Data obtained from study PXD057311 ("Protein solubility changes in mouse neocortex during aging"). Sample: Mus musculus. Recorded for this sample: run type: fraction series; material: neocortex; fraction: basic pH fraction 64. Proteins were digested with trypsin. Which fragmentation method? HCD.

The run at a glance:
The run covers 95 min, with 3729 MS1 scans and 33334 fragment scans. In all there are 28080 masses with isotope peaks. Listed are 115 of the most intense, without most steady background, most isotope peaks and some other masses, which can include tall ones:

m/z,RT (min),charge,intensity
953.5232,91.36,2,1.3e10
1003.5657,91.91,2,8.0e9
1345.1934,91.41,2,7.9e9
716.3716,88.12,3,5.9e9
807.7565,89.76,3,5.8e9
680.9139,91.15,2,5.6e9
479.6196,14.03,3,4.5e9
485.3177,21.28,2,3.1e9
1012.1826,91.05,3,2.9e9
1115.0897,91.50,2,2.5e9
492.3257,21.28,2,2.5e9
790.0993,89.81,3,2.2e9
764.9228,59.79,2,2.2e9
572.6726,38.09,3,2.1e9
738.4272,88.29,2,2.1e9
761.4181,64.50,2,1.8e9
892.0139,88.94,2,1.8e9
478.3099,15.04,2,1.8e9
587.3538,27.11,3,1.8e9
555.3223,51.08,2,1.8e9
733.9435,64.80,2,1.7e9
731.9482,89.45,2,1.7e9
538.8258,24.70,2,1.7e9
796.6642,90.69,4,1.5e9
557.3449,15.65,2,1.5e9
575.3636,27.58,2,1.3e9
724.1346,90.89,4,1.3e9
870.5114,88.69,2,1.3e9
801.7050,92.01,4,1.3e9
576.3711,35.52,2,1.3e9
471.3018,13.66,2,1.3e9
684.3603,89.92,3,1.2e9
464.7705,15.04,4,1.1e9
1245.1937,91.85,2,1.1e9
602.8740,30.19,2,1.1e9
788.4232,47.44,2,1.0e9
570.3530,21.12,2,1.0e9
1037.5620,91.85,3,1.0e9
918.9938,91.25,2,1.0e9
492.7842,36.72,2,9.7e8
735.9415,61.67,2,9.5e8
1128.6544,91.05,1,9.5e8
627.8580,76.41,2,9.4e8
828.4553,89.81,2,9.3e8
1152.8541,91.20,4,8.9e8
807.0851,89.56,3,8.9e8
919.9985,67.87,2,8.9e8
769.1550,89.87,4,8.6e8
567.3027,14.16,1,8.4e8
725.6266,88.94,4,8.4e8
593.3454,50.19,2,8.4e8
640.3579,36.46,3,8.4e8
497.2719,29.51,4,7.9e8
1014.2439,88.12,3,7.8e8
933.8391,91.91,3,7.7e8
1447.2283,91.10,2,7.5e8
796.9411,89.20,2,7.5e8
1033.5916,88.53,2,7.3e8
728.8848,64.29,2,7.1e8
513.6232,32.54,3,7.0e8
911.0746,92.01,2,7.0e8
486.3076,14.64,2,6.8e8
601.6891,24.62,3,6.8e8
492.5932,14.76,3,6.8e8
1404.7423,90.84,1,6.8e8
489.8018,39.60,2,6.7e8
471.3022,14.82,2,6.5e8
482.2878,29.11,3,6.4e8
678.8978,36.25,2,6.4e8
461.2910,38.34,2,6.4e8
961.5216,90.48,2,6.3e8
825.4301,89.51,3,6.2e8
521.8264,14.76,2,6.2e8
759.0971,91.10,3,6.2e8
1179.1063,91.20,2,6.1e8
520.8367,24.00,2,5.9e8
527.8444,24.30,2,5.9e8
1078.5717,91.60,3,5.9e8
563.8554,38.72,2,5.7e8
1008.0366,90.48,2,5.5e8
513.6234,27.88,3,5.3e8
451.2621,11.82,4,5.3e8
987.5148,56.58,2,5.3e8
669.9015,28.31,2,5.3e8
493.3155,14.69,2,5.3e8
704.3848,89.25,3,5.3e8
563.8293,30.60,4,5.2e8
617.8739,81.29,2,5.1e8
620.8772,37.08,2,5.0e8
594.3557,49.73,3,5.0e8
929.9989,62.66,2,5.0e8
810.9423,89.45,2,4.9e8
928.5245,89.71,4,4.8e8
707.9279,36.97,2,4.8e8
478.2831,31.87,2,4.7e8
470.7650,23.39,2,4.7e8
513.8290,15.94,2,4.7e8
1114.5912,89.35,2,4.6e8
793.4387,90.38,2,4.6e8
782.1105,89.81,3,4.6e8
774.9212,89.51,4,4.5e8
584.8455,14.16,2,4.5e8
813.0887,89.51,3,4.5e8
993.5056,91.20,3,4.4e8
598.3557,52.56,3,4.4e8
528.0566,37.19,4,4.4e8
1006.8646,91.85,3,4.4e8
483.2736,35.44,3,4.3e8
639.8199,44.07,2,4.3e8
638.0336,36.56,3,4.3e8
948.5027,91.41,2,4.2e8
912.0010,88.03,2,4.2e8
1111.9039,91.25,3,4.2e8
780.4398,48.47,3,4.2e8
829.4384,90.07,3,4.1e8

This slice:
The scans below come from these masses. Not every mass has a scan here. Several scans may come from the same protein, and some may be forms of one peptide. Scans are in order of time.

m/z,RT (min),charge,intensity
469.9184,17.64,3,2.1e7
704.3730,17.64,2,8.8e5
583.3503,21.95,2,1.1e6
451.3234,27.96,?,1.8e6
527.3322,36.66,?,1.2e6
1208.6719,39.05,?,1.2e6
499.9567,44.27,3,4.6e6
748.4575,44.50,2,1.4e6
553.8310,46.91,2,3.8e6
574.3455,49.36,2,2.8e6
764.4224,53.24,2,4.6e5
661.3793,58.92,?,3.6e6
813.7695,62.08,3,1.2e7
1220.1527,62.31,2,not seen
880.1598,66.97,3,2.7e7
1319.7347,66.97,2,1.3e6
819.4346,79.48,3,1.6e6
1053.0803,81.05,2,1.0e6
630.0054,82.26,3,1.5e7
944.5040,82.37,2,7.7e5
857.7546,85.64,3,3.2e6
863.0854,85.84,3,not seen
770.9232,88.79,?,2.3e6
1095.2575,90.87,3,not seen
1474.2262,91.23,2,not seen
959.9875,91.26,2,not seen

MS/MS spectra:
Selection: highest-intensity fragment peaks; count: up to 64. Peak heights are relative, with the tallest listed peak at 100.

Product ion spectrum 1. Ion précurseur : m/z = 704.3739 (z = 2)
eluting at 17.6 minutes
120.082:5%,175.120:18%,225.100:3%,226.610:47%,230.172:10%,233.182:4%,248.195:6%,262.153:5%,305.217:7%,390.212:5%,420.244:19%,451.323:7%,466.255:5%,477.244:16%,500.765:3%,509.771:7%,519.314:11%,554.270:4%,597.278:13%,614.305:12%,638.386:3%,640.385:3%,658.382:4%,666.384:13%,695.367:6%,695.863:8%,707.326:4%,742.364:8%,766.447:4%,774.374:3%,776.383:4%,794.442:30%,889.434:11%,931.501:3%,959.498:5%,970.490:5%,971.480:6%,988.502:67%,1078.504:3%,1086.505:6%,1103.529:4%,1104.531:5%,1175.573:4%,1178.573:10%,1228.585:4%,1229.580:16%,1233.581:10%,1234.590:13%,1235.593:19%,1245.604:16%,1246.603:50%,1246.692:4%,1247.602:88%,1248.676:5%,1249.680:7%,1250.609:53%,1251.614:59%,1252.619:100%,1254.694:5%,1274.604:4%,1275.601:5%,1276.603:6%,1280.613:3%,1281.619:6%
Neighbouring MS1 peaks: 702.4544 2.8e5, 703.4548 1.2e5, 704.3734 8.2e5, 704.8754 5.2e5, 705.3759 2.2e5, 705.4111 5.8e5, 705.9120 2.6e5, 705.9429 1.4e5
Sequence: [TMTpro]-DVFQHSQSR
Posterior probability: 0.99
Interpreted peaks: {"imm(F)": 120.082, "y1": 175.120, "y2": 262.153, "intact tag": 305.217, "y3": 390.212, "b1": 420.244, "b5++": 466.255, "y4": 477.244, "b6-H2O++": 500.765, "b6++": 509.771, "b2": 519.314, "y5-NH3": 597.278, "y5": 614.305, "a3": 638.386, "b3": 666.384, "precursor-H2O++": 695.367, "precursor-NH3++": 695.863, "y6": 742.364, "a4": 766.447, "b4": 794.442, "y7": 889.434, "b5": 931.501, "y8-H2O": 970.490, "y8-NH3": 971.480, "y8": 988.502}

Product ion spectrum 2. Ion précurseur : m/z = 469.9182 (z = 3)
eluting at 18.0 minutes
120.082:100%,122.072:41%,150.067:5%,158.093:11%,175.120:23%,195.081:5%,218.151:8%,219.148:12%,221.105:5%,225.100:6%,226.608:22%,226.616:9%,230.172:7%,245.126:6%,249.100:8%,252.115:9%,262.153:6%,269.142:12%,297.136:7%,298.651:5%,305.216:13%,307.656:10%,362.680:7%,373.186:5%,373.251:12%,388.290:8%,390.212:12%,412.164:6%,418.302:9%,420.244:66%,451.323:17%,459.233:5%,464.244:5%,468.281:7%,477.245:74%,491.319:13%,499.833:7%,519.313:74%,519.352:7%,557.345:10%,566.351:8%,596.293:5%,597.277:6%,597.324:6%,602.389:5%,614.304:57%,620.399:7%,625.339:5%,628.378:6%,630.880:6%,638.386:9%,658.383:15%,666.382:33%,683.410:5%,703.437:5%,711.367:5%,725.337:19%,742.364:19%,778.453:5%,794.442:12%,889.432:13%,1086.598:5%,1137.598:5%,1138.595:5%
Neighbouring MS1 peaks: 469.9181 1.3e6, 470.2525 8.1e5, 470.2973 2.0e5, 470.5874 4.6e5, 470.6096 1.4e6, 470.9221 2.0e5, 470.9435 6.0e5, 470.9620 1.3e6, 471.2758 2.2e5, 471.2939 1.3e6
Same neutral mass as scan 1, in a different charge state and at about the same time. Recurring here: that scan's b4, y1, y2, y3, y4, y5, y6 and y7.
Sequence: [TMTpro]-DVFQHSQSR
Posterior probability: 0.99
Interpreted peaks: {"imm(F)": 120.082, "y1-NH3": 158.093, "y1": 175.120, "internal HS": 225.100, "y2-NH3": 245.126, "y2": 262.153, "y5-H2O++": 298.651, "intact tag": 305.216, "y5++": 307.656, "y6-H2O++": 362.680, "y3-NH3": 373.186, "y3": 390.212, "b1": 420.244, "y4-H2O": 459.233, "precursor-NH3+++": 464.244, "y4": 477.245, "a2": 491.319, "b2": 519.313, "y5-H2O": 596.293, "y5-NH3": 597.277, "y5": 614.304, "a3": 638.386, "b3": 666.382, "y6-NH3": 725.337, "y6": 742.364, "b4": 794.442, "y7": 889.432}

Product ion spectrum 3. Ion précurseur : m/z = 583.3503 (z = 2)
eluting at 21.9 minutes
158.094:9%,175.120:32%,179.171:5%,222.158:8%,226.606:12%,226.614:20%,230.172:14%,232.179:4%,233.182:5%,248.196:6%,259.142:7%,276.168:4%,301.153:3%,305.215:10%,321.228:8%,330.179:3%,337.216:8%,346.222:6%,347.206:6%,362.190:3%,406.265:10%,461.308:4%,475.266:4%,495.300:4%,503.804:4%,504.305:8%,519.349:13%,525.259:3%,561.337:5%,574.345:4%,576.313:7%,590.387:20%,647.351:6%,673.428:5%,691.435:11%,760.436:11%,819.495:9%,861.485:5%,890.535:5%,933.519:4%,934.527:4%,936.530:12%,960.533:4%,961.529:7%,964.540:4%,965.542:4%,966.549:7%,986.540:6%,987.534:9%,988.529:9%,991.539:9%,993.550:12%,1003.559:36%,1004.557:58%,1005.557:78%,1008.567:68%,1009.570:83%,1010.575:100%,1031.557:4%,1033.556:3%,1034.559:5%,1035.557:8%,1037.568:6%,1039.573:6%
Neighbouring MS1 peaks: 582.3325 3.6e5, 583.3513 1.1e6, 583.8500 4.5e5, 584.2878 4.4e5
Sequence: [TMTpro]-TLATQATR
Posterior probability: 0.99
Interpreted peaks: {"y1-NH3": 158.094, "y1": 175.120, "y2-NH3": 259.142, "y2": 276.168, "intact tag": 305.215, "y3-NH3": 330.179, "y3": 347.206, "b1": 406.265, "y4": 475.266, "b2": 519.349, "precursor-H2O++": 574.345, "y5": 576.313, "b3": 590.387, "y6": 647.351, "b4-H2O": 673.428, "b4": 691.435, "y7": 760.436, "b5": 819.495, "b6": 890.535}

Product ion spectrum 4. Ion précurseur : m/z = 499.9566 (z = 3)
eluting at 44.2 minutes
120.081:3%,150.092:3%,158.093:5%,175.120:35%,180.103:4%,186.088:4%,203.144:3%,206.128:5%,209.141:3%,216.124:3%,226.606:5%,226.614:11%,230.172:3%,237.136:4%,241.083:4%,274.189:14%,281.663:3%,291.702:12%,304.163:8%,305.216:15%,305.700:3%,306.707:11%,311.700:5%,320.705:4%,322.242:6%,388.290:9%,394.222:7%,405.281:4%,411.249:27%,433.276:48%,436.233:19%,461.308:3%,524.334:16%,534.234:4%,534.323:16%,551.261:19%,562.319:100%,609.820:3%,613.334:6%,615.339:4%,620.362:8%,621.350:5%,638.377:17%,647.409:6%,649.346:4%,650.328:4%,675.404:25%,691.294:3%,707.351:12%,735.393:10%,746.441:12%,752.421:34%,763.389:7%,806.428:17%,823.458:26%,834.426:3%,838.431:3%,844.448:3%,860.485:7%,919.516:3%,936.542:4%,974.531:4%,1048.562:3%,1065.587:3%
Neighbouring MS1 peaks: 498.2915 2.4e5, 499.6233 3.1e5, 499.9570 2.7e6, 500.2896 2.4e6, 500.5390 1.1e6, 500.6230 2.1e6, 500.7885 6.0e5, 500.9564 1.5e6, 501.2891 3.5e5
Sequence: [TMTpro]-QELANNLHVR
Posterior probability: 0.99
Interpreted peaks: {"y1-NH3": 158.093, "y1": 175.120, "internal AN": 186.088, "y3++": 206.128, "internal HV-CO": 209.141, "internal HV": 237.136, "y2": 274.189, "intact tag": 305.216, "y3-NH3": 394.222, "a1": 405.281, "y3": 411.249, "b1": 433.276, "y4": 524.334, "a2": 534.323, "b2": 562.319, "y5-NH3": 621.350, "y5": 638.377, "a3": 647.409, "b3": 675.404, "y6-NH3": 735.393, "b4": 746.441, "y6": 752.421, "y7-NH3": 806.428, "y7": 823.458, "b5": 860.485, "y8-NH3": 919.516, "y8": 936.542, "b6": 974.531, "y9-NH3": 1048.562, "y9": 1065.587}

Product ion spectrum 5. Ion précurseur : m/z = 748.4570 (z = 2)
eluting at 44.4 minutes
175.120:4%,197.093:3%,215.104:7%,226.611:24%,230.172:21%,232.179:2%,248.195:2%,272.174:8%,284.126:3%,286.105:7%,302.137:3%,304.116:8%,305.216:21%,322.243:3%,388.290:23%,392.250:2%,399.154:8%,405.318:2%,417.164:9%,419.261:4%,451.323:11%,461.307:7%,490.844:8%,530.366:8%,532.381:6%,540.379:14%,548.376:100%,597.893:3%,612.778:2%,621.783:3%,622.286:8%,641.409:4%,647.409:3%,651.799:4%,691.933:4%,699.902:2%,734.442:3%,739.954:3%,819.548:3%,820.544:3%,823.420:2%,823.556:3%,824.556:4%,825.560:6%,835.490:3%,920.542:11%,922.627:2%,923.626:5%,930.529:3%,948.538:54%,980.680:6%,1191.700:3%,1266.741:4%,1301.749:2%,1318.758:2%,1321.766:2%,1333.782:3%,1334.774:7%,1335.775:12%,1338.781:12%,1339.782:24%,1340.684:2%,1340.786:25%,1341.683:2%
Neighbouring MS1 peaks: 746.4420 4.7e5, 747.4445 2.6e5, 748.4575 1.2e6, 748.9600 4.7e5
Sequence: [Acetyl]-ATSDVK[TMTpro]PK[TMTpro]
Posterior probability: 0.99
Interpreted peaks: {"b2-H2O": 197.093, "b2": 215.104, "b3-H2O": 284.126, "internal TSD-H2O": 286.105, "b3": 302.137, "internal TSD": 304.116, "intact tag": 305.216, "b4-H2O": 399.154, "b4": 417.164, "y1": 451.323, "y2-H2O": 530.366, "internal VK[TMTpro]": 532.381, "y4++": 540.379, "y2": 548.376, "y5++": 597.893, "y6++": 641.409, "internal DVK[TMTpro]": 647.409, "y7++": 691.933, "internal SDVK[TMTpro]": 734.442, "a6": 920.542, "b6-H2O": 930.529, "b6": 948.538, "y3": 980.680}

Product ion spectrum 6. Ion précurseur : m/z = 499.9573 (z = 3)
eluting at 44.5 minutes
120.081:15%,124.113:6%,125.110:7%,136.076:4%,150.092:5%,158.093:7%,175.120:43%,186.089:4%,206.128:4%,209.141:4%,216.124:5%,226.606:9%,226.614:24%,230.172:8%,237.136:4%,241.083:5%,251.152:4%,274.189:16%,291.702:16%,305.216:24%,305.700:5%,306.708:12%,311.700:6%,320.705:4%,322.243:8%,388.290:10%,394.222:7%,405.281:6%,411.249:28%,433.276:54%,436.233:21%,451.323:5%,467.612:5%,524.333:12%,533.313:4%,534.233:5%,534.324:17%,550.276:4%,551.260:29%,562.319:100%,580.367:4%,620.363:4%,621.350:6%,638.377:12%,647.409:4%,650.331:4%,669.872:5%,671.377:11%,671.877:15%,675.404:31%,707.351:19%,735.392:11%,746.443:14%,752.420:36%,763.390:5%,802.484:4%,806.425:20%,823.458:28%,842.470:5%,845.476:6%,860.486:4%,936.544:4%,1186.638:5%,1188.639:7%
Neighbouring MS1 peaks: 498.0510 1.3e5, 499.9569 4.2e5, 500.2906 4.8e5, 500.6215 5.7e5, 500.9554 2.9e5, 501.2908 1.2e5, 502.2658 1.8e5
The same precursor as scan 4 and at about the same time. The peaks in common include that scan's y2, y3, y3++, y4, y5, y6, y7 and y8.
Sequence: [TMTpro]-QELANNLHVR
Posterior probability: 0.99
Interpreted peaks: {"y1-NH3": 158.093, "y1": 175.120, "internal AN": 186.089, "y3++": 206.128, "internal HV-CO": 209.141, "internal HV": 237.136, "internal LH": 251.152, "y2": 274.189, "intact tag": 305.216, "y3-NH3": 394.222, "a1": 405.281, "y3": 411.249, "b1": 433.276, "y4": 524.333, "a2": 534.324, "b2": 562.319, "y5-NH3": 621.350, "y5": 638.377, "a3": 647.409, "b3": 675.404, "y6-NH3": 735.392, "b4": 746.443, "y6": 752.420, "y7-NH3": 806.425, "y7": 823.458, "b5-H2O": 842.470, "b5": 860.486, "y8": 936.544}

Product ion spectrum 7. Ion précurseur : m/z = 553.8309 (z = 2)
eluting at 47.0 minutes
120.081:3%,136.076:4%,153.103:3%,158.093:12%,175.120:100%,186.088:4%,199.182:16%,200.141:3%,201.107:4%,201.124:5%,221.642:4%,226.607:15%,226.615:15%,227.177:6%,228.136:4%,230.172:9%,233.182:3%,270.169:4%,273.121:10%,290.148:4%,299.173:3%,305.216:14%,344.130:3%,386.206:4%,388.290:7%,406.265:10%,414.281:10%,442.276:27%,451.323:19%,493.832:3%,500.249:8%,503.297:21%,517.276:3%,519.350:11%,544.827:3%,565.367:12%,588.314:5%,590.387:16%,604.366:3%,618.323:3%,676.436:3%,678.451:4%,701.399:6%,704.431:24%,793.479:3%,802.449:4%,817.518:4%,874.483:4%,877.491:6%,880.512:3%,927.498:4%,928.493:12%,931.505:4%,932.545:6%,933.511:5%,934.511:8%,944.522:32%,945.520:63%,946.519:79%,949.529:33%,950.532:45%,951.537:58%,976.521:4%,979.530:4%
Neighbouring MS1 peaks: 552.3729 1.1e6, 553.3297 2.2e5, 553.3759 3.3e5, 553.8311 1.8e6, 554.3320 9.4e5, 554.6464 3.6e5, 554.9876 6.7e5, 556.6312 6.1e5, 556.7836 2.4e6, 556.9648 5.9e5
Sequence: [TMTpro]-TLANLDR
Posterior probability: 0.99
Interpreted peaks: {"y1-NH3": 158.093, "y1": 175.120, "y2-NH3": 273.121, "y2": 290.148, "internal LAN": 299.173, "intact tag": 305.216, "y3-NH3": 386.206, "b1": 406.265, "y4-NH3": 500.249, "y4": 517.276, "b2": 519.350, "precursor-H2O++": 544.827, "y5": 588.314, "b3": 590.387, "a4": 676.436, "y6": 701.399, "b4": 704.431, "b5": 817.518, "b6": 932.545}

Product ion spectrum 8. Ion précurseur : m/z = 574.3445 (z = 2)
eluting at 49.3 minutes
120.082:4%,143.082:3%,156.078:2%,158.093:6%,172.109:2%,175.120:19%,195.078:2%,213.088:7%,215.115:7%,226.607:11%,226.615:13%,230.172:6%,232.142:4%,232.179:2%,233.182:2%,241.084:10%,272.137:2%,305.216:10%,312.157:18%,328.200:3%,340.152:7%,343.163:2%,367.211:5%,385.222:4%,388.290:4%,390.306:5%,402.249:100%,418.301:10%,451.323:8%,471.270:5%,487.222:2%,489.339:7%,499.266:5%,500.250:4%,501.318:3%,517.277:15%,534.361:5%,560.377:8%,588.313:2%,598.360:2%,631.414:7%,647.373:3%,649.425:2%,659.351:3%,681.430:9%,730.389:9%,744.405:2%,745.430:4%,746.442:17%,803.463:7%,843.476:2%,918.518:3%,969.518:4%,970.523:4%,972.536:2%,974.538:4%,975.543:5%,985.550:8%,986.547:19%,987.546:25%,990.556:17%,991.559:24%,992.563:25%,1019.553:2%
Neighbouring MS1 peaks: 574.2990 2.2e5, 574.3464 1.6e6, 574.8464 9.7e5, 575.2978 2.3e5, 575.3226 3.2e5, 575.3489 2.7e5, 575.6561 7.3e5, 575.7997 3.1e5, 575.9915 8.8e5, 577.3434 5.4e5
Sequence: [TMTpro]-VNEVLNR
Posterior probability: 0.90
Interpreted peaks: {"y1-NH3": 158.093, "y1": 175.120, "y2-NH3": 272.137, "intact tag": 305.216, "internal NEV": 343.163, "y3-NH3": 385.222, "y3": 402.249, "y4": 501.318, "b3": 647.373, "y6": 744.405, "b4": 746.442}

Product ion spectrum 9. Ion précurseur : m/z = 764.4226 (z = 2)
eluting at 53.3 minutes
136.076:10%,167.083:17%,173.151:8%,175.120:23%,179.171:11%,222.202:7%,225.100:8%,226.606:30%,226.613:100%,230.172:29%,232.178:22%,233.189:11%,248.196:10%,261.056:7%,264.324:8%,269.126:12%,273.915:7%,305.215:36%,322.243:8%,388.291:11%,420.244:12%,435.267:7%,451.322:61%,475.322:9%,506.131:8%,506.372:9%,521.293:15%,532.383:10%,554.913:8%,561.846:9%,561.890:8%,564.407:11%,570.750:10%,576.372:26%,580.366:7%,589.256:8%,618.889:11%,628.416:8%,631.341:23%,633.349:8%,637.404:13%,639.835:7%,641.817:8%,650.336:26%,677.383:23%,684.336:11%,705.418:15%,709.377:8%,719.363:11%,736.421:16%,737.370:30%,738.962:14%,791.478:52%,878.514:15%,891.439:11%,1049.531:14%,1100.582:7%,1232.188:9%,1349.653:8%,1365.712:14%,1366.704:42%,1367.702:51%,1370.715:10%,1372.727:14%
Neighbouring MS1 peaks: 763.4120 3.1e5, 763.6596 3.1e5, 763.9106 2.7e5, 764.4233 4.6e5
Sequence: [TMTpro]-SEESPGWK[TMTpro]
Posterior probability: 0.98
Interpreted peaks: {"intact tag": 305.215, "y1": 451.322, "b2": 521.293, "y2": 637.404, "b3": 650.336, "a4": 709.377, "b4-H2O": 719.363, "b4": 737.370, "y4": 791.478, "y5": 878.514, "b6": 891.439}

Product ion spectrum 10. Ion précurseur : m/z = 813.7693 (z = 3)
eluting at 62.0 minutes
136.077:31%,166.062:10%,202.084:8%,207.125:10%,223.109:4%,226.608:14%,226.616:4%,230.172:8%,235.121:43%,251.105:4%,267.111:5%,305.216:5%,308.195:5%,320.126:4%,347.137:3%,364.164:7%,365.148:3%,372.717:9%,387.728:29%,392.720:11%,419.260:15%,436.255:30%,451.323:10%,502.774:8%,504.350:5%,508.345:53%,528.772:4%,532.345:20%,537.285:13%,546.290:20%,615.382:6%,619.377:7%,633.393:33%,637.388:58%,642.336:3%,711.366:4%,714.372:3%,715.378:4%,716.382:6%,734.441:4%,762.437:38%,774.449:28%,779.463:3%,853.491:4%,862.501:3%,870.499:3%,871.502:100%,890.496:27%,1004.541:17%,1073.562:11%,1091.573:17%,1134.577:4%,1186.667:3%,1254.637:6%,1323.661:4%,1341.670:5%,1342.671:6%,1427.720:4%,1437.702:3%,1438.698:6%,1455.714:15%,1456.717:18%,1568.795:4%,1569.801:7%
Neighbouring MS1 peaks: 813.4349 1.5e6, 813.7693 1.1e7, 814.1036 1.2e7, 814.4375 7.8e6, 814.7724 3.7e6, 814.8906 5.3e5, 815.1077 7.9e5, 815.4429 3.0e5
Sequence: [TMTpro]-NLTEQNSYSNIPHEGK[TMTpro]
Posterior probability: 0.99
Interpreted peaks: {"imm(Y)": 136.077, "internal NS": 202.084, "internal PH-CO": 207.125, "internal SY-CO": 223.109, "internal PH": 235.121, "internal SY": 251.105, "internal HE": 267.111, "intact tag": 305.216, "internal NSY-H2O": 347.137, "internal PHE": 364.164, "internal NSY": 365.148, "y4++": 387.728, "b1": 419.260, "y5++": 436.255, "y1": 451.323, "a2": 504.350, "y2": 508.345, "b2": 532.345, "b3-H2O": 615.382, "y3-H2O": 619.377, "b3": 633.393, "y3": 637.388, "a4": 734.441, "b4": 762.437, "y4": 774.449, "y5-H2O": 853.491, "a5": 862.501, "y5": 871.502, "b5": 890.496, "b6": 1004.541, "b7-H2O": 1073.562, "b7": 1091.573, "b8": 1254.637, "b9-H2O": 1323.661, "b9": 1341.670, "b9 iso1": 1342.671, "a10": 1427.720, "b10-H2O": 1437.702, "b10-NH3": 1438.698, "b10": 1455.714, "b10 iso1": 1456.717, "b11": 1568.795, "b11 iso1": 1569.801}

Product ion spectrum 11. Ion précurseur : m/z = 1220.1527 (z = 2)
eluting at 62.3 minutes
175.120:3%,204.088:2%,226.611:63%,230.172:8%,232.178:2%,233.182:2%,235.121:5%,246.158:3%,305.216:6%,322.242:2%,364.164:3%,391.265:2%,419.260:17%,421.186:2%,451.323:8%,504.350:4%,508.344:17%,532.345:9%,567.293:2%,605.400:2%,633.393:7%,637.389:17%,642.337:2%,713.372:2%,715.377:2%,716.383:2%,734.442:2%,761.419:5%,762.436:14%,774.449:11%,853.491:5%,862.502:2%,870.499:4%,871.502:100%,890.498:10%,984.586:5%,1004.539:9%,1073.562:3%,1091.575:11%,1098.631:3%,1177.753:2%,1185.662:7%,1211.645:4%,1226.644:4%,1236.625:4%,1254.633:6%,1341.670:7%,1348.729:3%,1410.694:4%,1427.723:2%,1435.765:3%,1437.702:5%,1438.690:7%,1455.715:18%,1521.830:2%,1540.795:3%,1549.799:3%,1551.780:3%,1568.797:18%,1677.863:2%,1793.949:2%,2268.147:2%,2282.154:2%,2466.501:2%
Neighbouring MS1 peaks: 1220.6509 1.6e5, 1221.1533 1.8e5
Same neutral mass as scan 10, at another charge and at about the same time. The peaks in common include scan 10's b9, b10, b11, y1, y2, y3, y4 and y5.
Sequence: [TMTpro]-NLTEQNSYSNIPHEGK[TMTpro]
Posterior probability: 0.99
Interpreted peaks: {"internal PH": 235.121, "intact tag": 305.216, "internal PHE": 364.164, "a1": 391.265, "b1": 419.260, "internal PHEG": 421.186, "y1": 451.323, "a2": 504.350, "y2": 508.344, "b2": 532.345, "a3": 605.400, "b3": 633.393, "y3": 637.389, "a4": 734.442, "b4": 762.436, "y4": 774.449, "y5-H2O": 853.491, "a5": 862.502, "y5": 871.502, "b5": 890.498, "y6": 984.586, "b6": 1004.539, "b7-H2O": 1073.562, "b7": 1091.575, "y7": 1098.631, "y8": 1185.662, "precursor-NH3++": 1211.645, "a8": 1226.644, "b8-H2O": 1236.625, "b8": 1254.633, "b9": 1341.670, "y9": 1348.729, "a10": 1427.723, "y10": 1435.765, "b10-H2O": 1437.702, "b10-NH3": 1438.690, "b10": 1455.715, "a11": 1540.795, "y11": 1549.799, "b11-NH3": 1551.780, "b11": 1568.797, "y12": 1677.863}

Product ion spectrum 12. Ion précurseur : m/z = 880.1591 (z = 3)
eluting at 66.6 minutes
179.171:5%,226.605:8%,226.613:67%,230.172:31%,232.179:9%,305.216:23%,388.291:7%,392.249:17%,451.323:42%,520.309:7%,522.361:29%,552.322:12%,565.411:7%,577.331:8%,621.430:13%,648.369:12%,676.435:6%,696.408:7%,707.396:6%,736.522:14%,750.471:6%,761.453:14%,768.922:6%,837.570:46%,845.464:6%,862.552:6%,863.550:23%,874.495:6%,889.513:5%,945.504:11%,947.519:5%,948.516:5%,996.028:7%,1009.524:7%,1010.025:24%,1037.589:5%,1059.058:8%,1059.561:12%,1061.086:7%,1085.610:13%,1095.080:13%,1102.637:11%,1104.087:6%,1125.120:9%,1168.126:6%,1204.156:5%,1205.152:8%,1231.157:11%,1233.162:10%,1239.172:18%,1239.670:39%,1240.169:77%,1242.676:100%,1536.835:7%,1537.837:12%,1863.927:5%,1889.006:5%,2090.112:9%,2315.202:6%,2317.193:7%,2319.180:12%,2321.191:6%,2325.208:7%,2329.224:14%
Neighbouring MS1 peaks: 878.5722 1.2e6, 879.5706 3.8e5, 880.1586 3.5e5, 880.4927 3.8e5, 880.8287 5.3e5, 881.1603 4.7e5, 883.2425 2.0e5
Sequence: [TMTpro]-SQGAIQGRPPYAASAEEVAK[TMTpro]
Posterior probability: 0.99
Interpreted peaks: {"intact tag": 305.216, "b1": 392.249, "y1": 451.323, "b2": 520.309, "y2": 522.361, "b3": 577.331, "y3": 621.430, "b4": 648.369, "y4": 750.471, "b5": 761.453, "y12++": 768.922, "b6": 889.513, "b17++": 1009.524, "y7": 1037.589, "b18++": 1059.058, "b18++ iso1": 1059.561, "b8-NH3": 1085.610, "b8": 1102.637, "y12": 1536.835, "y12 iso1": 1537.837, "b16": 1889.006}

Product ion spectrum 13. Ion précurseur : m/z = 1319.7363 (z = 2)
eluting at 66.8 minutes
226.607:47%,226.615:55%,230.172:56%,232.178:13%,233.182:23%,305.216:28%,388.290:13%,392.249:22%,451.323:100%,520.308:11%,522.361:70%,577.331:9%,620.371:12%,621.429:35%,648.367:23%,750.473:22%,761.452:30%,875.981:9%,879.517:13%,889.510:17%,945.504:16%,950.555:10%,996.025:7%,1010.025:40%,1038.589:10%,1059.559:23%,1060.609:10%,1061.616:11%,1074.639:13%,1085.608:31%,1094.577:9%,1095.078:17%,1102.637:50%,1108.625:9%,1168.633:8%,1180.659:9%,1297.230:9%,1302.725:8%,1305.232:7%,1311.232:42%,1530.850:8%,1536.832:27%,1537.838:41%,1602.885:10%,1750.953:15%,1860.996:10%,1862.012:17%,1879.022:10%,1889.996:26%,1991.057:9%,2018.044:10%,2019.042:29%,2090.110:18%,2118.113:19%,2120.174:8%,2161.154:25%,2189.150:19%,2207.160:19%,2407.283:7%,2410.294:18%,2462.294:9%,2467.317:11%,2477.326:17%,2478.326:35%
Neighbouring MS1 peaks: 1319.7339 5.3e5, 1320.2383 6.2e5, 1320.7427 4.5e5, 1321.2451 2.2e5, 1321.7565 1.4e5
The same neutral mass as scan 12, at another charge and at about the same time. Recurring here: scan 12's b5, b6, b8, y1, y2, y3, y4 and y12.
Sequence: [TMTpro]-SQGAIQGRPPYAASAEEVAK[TMTpro]
Posterior probability: 0.99
Interpreted peaks: {"intact tag": 305.216, "b1": 392.249, "y1": 451.323, "b2": 520.308, "y2": 522.361, "b3": 577.331, "a4": 620.371, "y3": 621.429, "b4": 648.367, "y4": 750.473, "b5": 761.452, "y5": 879.517, "b6": 889.510, "y6": 950.555, "a8": 1074.639, "b8-NH3": 1085.608, "b19++": 1094.577, "b19++ iso1": 1095.078, "b8": 1102.637, "y8": 1108.625, "precursor-NH3++": 1311.232, "b12": 1530.850, "y12": 1536.832, "y12 iso1": 1537.838, "y15-NH3": 1860.996, "y15-NH3 iso1": 1862.012, "b17": 2018.044}

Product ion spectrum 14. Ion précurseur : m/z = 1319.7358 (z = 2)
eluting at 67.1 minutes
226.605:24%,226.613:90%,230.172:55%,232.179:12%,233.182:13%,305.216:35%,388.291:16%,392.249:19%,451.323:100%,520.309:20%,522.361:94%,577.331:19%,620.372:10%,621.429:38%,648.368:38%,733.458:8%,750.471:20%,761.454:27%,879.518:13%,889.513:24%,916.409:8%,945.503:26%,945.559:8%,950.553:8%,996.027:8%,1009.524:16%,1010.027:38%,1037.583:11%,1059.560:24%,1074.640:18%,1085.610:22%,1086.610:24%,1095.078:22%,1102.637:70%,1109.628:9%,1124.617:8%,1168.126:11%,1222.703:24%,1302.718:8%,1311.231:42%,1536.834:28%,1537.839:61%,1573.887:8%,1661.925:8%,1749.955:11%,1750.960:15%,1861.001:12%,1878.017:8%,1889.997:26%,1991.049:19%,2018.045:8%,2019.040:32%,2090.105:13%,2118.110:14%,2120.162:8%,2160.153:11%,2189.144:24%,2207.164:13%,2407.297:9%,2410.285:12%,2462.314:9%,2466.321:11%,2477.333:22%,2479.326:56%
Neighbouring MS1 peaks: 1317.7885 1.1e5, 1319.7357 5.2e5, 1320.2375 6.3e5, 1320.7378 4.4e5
Same precursor as scan 13 and at about the same time. Shared peaks include scan 13's b17, y1, y2, y3, y4, y5, y6 and y12.
Sequence: [TMTpro]-SQGAIQGRPPYAASAEEVAK[TMTpro]
Posterior probability: 0.99
Interpreted peaks: {"intact tag": 305.216, "b1": 392.249, "y1": 451.323, "b2": 520.309, "y2": 522.361, "b3": 577.331, "a4": 620.372, "y3": 621.429, "b4": 648.368, "a5": 733.458, "y4": 750.471, "b5": 761.454, "y5": 879.518, "b6": 889.513, "y6": 950.553, "b17++": 1009.524, "b17++ iso1": 1010.027, "y7": 1037.583, "a8": 1074.640, "b8-NH3": 1085.610, "b8-NH3 iso1": 1086.610, "b8": 1102.637, "precursor-NH3++": 1311.231, "y12": 1536.834, "y14": 1749.955, "y14 iso1": 1750.960, "y15-NH3": 1861.001, "y15": 1878.017, "b17": 2018.045}

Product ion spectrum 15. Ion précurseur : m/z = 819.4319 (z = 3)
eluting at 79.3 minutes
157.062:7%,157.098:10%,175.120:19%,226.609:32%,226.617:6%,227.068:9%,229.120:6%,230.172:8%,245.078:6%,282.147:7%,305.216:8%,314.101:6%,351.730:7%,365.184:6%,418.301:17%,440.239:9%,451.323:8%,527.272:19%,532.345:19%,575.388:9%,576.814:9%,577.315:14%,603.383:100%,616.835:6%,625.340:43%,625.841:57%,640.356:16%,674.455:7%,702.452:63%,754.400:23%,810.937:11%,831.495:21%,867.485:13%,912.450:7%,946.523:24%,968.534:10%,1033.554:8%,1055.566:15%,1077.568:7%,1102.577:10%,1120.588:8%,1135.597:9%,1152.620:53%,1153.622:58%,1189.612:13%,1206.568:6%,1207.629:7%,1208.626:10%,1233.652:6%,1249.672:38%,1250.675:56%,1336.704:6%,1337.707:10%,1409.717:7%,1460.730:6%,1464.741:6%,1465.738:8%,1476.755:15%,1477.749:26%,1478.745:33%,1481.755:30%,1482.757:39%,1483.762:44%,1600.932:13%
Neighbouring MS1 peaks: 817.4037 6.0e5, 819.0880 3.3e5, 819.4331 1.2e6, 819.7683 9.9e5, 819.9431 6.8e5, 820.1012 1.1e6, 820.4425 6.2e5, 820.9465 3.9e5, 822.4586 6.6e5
Sequence: [TMTpro]-LGGAVEDSSSPPSTLNLSGAHR
Posterior probability: 0.99
Interpreted peaks: {"y1": 175.120, "internal ED-H2O": 227.068, "internal VE": 229.120, "internal ED": 245.078, "internal SPP": 282.147, "intact tag": 305.216, "b1": 418.301, "y4": 440.239, "y5": 527.272, "b3": 532.345, "a4": 575.388, "y11++": 576.814, "b4": 603.383, "y12++": 625.340, "y12++ iso1": 625.841, "y6": 640.356, "a5": 674.455, "b5": 702.452, "y7": 754.400, "b6": 831.495, "y8": 867.485, "b7": 946.523, "y9": 968.534, "b8": 1033.554, "y10": 1055.566, "b9-H2O": 1102.577, "b9": 1120.588, "y11-NH3": 1135.597, "y11": 1152.620, "y11 iso1": 1153.622, "b10-H2O": 1189.612, "b10": 1207.629, "b10 iso1": 1208.626, "y12": 1249.672, "y12 iso1": 1250.675, "y13": 1336.704}

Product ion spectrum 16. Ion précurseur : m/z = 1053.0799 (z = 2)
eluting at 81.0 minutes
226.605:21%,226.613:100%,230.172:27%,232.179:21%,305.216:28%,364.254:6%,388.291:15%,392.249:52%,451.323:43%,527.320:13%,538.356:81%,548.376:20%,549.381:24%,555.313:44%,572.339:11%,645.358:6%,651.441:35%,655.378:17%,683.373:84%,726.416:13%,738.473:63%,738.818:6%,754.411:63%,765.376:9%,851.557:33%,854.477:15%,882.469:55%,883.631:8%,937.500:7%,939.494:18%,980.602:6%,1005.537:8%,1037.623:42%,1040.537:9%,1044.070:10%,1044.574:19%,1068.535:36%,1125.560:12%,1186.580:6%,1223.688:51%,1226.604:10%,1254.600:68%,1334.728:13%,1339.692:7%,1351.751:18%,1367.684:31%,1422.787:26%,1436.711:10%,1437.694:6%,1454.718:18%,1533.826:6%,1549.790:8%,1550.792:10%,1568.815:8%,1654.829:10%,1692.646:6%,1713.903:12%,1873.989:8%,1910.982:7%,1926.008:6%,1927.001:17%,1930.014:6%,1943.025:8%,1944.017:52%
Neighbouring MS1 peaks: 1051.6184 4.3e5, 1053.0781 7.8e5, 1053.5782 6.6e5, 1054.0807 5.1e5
Sequence: [TMTpro]-SYQAQGEGEISLSK[TMTpro]
Posterior probability: 0.99
Interpreted peaks: {"intact tag": 305.216, "a1": 364.254, "b1": 392.249, "y1": 451.323, "a2": 527.320, "y2": 538.356, "b2": 555.313, "y3": 651.441, "a3": 655.378, "b3": 683.373, "a4": 726.416, "y4": 738.473, "b4": 754.411, "y5": 851.557, "a5": 854.477, "b5": 882.469, "b6": 939.494, "y6": 980.602, "y7": 1037.623, "a7": 1040.537, "precursor-H2O++": 1044.070, "precursor-NH3++": 1044.574, "b7": 1068.535, "b8": 1125.560, "y9": 1223.688, "a9": 1226.604, "b9": 1254.600, "y10-NH3": 1334.728, "a10": 1339.692, "y10": 1351.751, "b10": 1367.684, "y11": 1422.787, "b11-H2O": 1436.711, "b11-NH3": 1437.694, "b11": 1454.718, "y12-NH3": 1533.826, "b12-H2O": 1549.790, "b12-H2O iso1": 1550.792, "b13": 1654.829, "y13": 1713.903}

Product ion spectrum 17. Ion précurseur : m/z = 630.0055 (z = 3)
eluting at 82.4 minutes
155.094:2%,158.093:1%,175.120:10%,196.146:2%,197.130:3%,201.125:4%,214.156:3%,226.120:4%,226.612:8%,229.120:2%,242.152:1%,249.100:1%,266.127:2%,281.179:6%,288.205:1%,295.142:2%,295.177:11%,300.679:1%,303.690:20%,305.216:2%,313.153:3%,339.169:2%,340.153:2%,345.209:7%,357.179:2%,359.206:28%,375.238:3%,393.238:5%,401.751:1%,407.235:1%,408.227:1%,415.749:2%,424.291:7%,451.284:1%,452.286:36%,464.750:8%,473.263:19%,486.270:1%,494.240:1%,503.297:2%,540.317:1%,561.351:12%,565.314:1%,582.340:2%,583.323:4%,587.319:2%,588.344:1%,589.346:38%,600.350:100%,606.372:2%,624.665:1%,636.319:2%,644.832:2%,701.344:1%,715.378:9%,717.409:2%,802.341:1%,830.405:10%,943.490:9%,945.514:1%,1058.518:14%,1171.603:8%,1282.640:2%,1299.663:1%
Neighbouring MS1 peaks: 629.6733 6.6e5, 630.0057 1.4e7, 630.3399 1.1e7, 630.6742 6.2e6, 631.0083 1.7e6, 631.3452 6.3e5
Sequence: [TMTpro]-FHQLDIDDPQSIR
Posterior probability: 0.99
Interpreted peaks: {"y1-NH3": 158.093, "y1": 175.120, "internal SI": 201.125, "internal QL-CO": 214.156, "internal PQ": 226.120, "internal LD": 229.120, "internal QL": 242.152, "internal HQ": 266.127, "y2": 288.205, "internal PQS-H2O": 295.142, "b2++": 295.177, "y5++": 300.679, "intact tag": 305.216, "internal PQS": 313.153, "internal QLD": 357.179, "b3++": 359.206, "y3": 375.238, "b4-NH3++": 407.235, "b4++": 415.749, "a1": 424.291, "b1": 452.286, "b5-NH3++": 464.750, "b5++": 473.263, "y4-NH3": 486.270, "internal HQLD": 494.240, "y4": 503.297, "a2": 561.351, "y5-H2O": 582.340, "y5-NH3": 583.323, "b7++": 587.319, "b2": 589.346, "y5": 600.350, "b8-NH3++": 636.319, "b8++": 644.832, "y6": 715.378, "b3": 717.409, "y7": 830.405, "y8": 943.490, "b5": 945.514, "y9": 1058.518, "y10": 1171.603, "y11-NH3": 1282.640, "y11": 1299.663}

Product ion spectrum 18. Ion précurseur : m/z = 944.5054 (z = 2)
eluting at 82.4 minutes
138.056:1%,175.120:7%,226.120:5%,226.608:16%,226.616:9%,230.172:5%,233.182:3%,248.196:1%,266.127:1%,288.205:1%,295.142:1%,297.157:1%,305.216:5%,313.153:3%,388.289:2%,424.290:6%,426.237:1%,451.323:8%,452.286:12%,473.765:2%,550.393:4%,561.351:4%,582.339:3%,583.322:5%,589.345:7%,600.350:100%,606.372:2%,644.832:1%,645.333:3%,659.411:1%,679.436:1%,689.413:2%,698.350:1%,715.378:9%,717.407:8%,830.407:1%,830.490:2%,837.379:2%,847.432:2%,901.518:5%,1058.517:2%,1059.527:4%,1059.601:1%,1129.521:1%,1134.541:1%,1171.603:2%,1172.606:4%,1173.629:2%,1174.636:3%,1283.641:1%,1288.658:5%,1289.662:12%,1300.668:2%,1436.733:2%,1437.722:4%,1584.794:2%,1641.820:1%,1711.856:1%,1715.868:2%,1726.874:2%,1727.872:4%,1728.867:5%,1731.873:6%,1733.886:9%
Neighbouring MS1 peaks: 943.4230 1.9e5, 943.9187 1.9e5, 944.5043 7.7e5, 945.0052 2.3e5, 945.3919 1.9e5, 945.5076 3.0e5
The same neutral mass as scan 17, in a different charge state and at about the same time. Recurring here: scan 17's b8++, y1, y2, y5, y6, y7, y9 and y10.
Sequence: [TMTpro]-FHQLDIDDPQSIR
Posterior probability: 0.99
Interpreted peaks: {"y1": 175.120, "internal PQ": 226.120, "internal HQ": 266.127, "y2": 288.205, "internal PQS-H2O": 295.142, "intact tag": 305.216, "internal PQS": 313.153, "a1": 424.290, "internal PQSI": 426.237, "b1": 452.286, "a2": 561.351, "y5-H2O": 582.339, "y5-NH3": 583.322, "b2": 589.345, "y5": 600.350, "b8++": 644.832, "a3": 689.413, "y6-NH3": 698.350, "y6": 715.378, "b3": 717.407, "y7": 830.407, "b4": 830.490, "y9": 1058.517, "y10": 1171.603, "b7": 1173.629, "b8": 1288.658, "y12": 1436.733}

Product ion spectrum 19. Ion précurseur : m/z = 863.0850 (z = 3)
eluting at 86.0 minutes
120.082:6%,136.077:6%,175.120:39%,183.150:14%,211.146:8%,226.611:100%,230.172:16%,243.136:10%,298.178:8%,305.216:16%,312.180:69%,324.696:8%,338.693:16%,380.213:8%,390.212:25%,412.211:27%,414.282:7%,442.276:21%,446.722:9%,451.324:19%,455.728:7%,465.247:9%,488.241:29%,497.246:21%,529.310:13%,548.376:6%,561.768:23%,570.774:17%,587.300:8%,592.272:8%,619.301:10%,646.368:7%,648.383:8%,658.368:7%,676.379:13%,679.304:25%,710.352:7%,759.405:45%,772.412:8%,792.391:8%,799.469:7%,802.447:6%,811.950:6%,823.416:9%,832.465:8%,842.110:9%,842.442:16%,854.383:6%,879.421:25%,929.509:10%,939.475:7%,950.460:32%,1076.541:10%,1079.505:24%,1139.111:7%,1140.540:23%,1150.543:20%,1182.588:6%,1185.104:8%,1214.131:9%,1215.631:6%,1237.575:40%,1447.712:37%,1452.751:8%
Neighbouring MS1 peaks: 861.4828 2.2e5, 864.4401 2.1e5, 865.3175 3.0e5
Sequence: [TMTpro]-HSFM[Oxidation]STEPLSAEASLSSDSQR
Posterior probability: 0.99
Interpreted peaks: {"imm(F)": 120.082, "y1": 175.120, "internal PL-CO": 183.150, "internal PL": 211.146, "internal PLS": 298.178, "intact tag": 305.216, "b3++": 338.693, "y3": 390.212, "b4++": 412.211, "a1": 414.282, "b1": 442.276, "b5-H2O++": 446.722, "b5++": 455.728, "b6-H2O++": 497.246, "b2": 529.310, "b7-H2O++": 561.768, "b7++": 570.774, "y5": 592.272, "b8++": 619.301, "a3": 648.383, "b3-H2O": 658.368, "b3": 676.379, "y6": 679.304, "b10-H2O++": 710.352, "y7": 792.391, "b4": 823.416, "y8": 879.421, "y9": 950.460, "b7-CH4SO": 1076.541, "y10": 1079.505, "b7": 1140.540, "y11": 1150.543, "y14": 1447.712}

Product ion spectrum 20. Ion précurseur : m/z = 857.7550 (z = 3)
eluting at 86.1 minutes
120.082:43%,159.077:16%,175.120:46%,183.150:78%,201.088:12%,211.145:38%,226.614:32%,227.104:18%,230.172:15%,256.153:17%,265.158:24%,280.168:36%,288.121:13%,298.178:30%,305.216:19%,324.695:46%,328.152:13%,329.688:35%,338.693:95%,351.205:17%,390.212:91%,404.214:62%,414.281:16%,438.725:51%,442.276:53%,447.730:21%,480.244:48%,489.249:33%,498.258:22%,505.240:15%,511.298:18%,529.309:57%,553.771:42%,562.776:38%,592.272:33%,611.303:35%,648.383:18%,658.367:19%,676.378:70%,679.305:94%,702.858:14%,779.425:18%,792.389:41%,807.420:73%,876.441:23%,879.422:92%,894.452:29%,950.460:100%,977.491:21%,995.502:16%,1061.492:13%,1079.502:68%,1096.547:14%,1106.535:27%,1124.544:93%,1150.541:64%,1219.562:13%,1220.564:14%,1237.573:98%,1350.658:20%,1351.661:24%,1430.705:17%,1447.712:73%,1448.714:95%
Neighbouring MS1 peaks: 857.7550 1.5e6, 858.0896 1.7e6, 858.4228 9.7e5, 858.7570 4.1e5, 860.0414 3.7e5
Relative to scan 19, this peptide measures about 15.99 Da lighter. The peaks in common include scan 19's y5, y6, y7, y8, y9, y10, y11 and y14. Moved by the same mass, divided by the ion's charge: scan 19's b4 to 807.420, b4++ to 404.214, b5++ to 447.730, b7 to 1124.544, b7++ to 562.776.
Sequence: [TMTpro]-HSFMSTEPLSAEASLSSDSQR
Posterior probability: 0.99
Interpreted peaks: {"imm(F)": 120.082, "internal SA": 159.077, "y1": 175.120, "internal PL-CO": 183.150, "internal AE": 201.088, "internal PL": 211.145, "internal EP": 227.104, "b2-H2O++": 256.153, "b2++": 265.158, "internal PLS-H2O": 280.168, "internal SAE": 288.121, "internal PLS": 298.178, "intact tag": 305.216, "internal TEP": 328.152, "b3-H2O++": 329.688, "b3++": 338.693, "y3": 390.212, "b4++": 404.214, "a1": 414.281, "b5-H2O++": 438.725, "b1": 442.276, "b5++": 447.730, "b6-H2O++": 489.249, "b6++": 498.258, "y4": 505.240, "b2-H2O": 511.298, "b2": 529.309, "b7-H2O++": 553.771, "b7++": 562.776, "y5": 592.272, "b8++": 611.303, "a3": 648.383, "b3-H2O": 658.367, "b3": 676.378, "y6": 679.305, "a4": 779.425, "y7": 792.389, "b4": 807.420, "b5-H2O": 876.441, "y8": 879.422, "b5": 894.452, "y9": 950.460, "b6-H2O": 977.491, "b6": 995.502, "y10-H2O": 1061.492, "y10": 1079.502, "a7": 1096.547, "b7-H2O": 1106.535, "b7": 1124.544, "y11": 1150.541, "y12-H2O": 1219.562, "y12-H2O iso1": 1220.564, "y12": 1237.573, "y13": 1350.658, "y13 iso1": 1351.661, "y14": 1447.712, "y14 iso1": 1448.714}

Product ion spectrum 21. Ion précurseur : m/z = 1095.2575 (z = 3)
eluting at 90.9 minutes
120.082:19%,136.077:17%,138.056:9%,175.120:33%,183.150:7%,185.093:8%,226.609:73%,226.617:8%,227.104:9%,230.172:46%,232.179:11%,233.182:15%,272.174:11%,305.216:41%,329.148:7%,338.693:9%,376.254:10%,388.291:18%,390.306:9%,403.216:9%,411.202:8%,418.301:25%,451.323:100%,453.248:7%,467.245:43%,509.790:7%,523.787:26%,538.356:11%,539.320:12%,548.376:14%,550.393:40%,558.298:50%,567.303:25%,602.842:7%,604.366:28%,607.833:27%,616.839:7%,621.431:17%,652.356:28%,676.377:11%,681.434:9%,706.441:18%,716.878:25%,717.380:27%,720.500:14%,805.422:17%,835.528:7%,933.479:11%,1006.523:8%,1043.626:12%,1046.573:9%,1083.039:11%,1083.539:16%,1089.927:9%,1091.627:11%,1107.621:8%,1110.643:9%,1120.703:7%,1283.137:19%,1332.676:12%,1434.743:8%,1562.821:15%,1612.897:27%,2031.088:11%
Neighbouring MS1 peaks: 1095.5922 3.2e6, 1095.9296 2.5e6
Sequence: [TMTpro]-LADAMAESPSRDVVGSGTDTALDVAVK[TMTpro]
Posterior probability: 0.90
Interpreted peaks: {"intact tag": 305.216, "a1": 390.306, "b1": 418.301, "y1": 451.323, "y2": 550.393, "b3": 604.366, "y3": 621.431, "b11++": 717.380, "y4": 720.500, "y5": 835.528, "b7": 1006.523, "y8": 1120.703}

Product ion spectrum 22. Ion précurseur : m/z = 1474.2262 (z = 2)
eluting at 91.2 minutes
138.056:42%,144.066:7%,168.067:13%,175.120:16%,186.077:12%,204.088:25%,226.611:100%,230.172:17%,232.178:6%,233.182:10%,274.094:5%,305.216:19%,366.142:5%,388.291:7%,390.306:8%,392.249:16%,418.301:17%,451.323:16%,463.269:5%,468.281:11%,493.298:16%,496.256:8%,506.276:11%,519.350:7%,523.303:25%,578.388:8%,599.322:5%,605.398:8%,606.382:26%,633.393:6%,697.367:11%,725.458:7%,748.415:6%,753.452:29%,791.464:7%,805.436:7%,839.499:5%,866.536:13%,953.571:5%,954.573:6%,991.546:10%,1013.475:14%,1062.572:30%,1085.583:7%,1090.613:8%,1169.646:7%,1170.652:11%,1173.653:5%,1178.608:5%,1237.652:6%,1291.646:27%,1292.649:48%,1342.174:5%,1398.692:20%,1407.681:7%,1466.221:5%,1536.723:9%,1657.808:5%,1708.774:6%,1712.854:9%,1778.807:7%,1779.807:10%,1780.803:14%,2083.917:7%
Sequence: [TMTpro]-STLFLSTDAGDEDGGDSGLGPGAPPGPR
Posterior probability: 0.90
Interpreted peaks: {"y1": 175.120, "intact tag": 305.216, "b1": 392.249, "b2": 493.298, "y5-NH3": 506.276, "y5": 523.303, "a3": 578.388, "b3": 606.382, "a4": 725.458, "y8": 748.415, "b4": 753.452, "y9": 805.436, "b5": 866.536, "b6": 953.571, "b6 iso1": 954.573, "y12": 1062.572, "b8": 1169.646, "y15": 1291.646, "y20": 1778.807, "y20 iso1": 1779.807, "y20 iso2": 1780.803}

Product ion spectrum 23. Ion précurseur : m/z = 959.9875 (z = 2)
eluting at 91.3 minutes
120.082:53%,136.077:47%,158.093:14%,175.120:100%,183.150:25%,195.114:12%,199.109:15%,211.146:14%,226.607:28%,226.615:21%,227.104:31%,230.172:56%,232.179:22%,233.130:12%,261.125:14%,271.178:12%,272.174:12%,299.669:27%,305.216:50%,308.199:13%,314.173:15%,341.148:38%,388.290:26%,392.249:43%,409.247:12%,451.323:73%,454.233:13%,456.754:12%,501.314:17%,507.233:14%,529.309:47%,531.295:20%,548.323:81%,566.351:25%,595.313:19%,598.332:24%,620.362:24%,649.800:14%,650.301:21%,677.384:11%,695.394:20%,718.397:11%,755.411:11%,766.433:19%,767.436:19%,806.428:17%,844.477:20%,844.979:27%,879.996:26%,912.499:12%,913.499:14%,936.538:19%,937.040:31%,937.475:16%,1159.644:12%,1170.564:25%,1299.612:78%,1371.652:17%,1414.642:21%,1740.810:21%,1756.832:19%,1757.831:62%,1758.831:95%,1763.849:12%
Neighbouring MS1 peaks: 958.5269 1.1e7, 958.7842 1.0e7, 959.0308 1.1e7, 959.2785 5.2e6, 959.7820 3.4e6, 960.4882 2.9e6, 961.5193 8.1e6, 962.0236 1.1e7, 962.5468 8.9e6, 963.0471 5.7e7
Sequence: [TMTpro]-SIDEGMFSAEPYLR
Posterior probability: 0.99
Interpreted peaks: {"imm(F)": 120.082, "imm(Y)": 136.077, "y1-NH3": 158.093, "y1": 175.120, "y2-NH3": 271.178, "intact tag": 305.216, "b1": 392.249, "y4-NH3": 531.295, "y4": 548.323, "b3": 620.362, "b5": 806.428, "b6": 937.475, "y10": 1170.564, "y11": 1299.612, "b10": 1371.652, "y12": 1414.642}

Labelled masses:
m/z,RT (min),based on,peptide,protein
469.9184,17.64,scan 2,[TMTpro]-DVFQHSQSR,FAM120A
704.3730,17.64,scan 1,[TMTpro]-DVFQHSQSR,FAM120A
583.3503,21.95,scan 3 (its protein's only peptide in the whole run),[TMTpro]-TLATQATR,Arfgap3 (rests on one peptide)
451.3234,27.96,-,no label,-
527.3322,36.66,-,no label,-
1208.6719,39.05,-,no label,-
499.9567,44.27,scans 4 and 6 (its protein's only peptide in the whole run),[TMTpro]-QELANNLHVR,Rb1cc1 (rests on one peptide)
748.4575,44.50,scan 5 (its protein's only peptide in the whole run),[Acetyl]-ATSDVK[TMTpro]PK[TMTpro],Meig1 (rests on one peptide)
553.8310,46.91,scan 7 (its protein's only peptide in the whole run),[TMTpro]-TLANLDR,Serac1 (rests on one peptide)
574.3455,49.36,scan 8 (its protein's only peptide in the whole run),[TMTpro]-VNEVLNR,Gtpbp4 (rests on one peptide)
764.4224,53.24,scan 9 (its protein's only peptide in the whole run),[TMTpro]-SEESPGWK[TMTpro],Rrp15 (rests on one peptide)
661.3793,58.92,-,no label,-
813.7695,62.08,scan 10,[TMTpro]-NLTEQNSYSNIPHEGK[TMTpro],FAM120A
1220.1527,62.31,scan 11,[TMTpro]-NLTEQNSYSNIPHEGK[TMTpro],FAM120A
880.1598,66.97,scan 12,[TMTpro]-SQGAIQGRPPYAASAEEVAK[TMTpro],FAM120A
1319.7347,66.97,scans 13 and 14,[TMTpro]-SQGAIQGRPPYAASAEEVAK[TMTpro],FAM120A
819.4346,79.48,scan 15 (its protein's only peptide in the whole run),[TMTpro]-LGGAVEDSSSPPSTLNLSGAHR,Atcay (rests on one peptide)
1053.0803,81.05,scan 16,[TMTpro]-SYQAQGEGEISLSK[TMTpro],Shank1
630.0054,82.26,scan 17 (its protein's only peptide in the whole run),[TMTpro]-FHQLDIDDPQSIR,Cbr3 (rests on one peptide)
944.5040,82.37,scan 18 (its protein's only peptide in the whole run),[TMTpro]-FHQLDIDDPQSIR,Cbr3 (rests on one peptide)
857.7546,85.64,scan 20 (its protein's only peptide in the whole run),[TMTpro]-HSFMSTEPLSAEASLSSDSQR,Rundc3a (rests on one peptide)
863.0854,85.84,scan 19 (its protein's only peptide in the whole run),[TMTpro]-HSFM[Oxidation]STEPLSAEASLSSDSQR,Rundc3a (rests on one peptide)
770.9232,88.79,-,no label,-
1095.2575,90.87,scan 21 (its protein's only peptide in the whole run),[TMTpro]-LADAMAESPSRDVVGSGTDTALDVAVK[TMTpro],Bcas3 (rests on one peptide)
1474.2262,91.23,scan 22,[TMTpro]-STLFLSTDAGDEDGGDSGLGPGAPPGPR,Shank1
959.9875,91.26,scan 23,[TMTpro]-SIDEGMFSAEPYLR,Shank1

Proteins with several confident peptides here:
- Scans 1, 2, 10, 11, 12, 13 and 14: 3 peptides of Constitutive coactivator of PPAR-gamma-like protein 1 (FAM120A, Q6A0A9). These scans cover residues 305-313, 409-424 and 1008-1027 of its 1112 residues.
- Scans 16, 22 and 23: 3 peptides of SH3 and multiple ankyrin repeat domains protein 1 (Shank1, D3YZU1). These scans cover residues 564-577, 1258-1285 and 1291-1304 of its 2167 residues.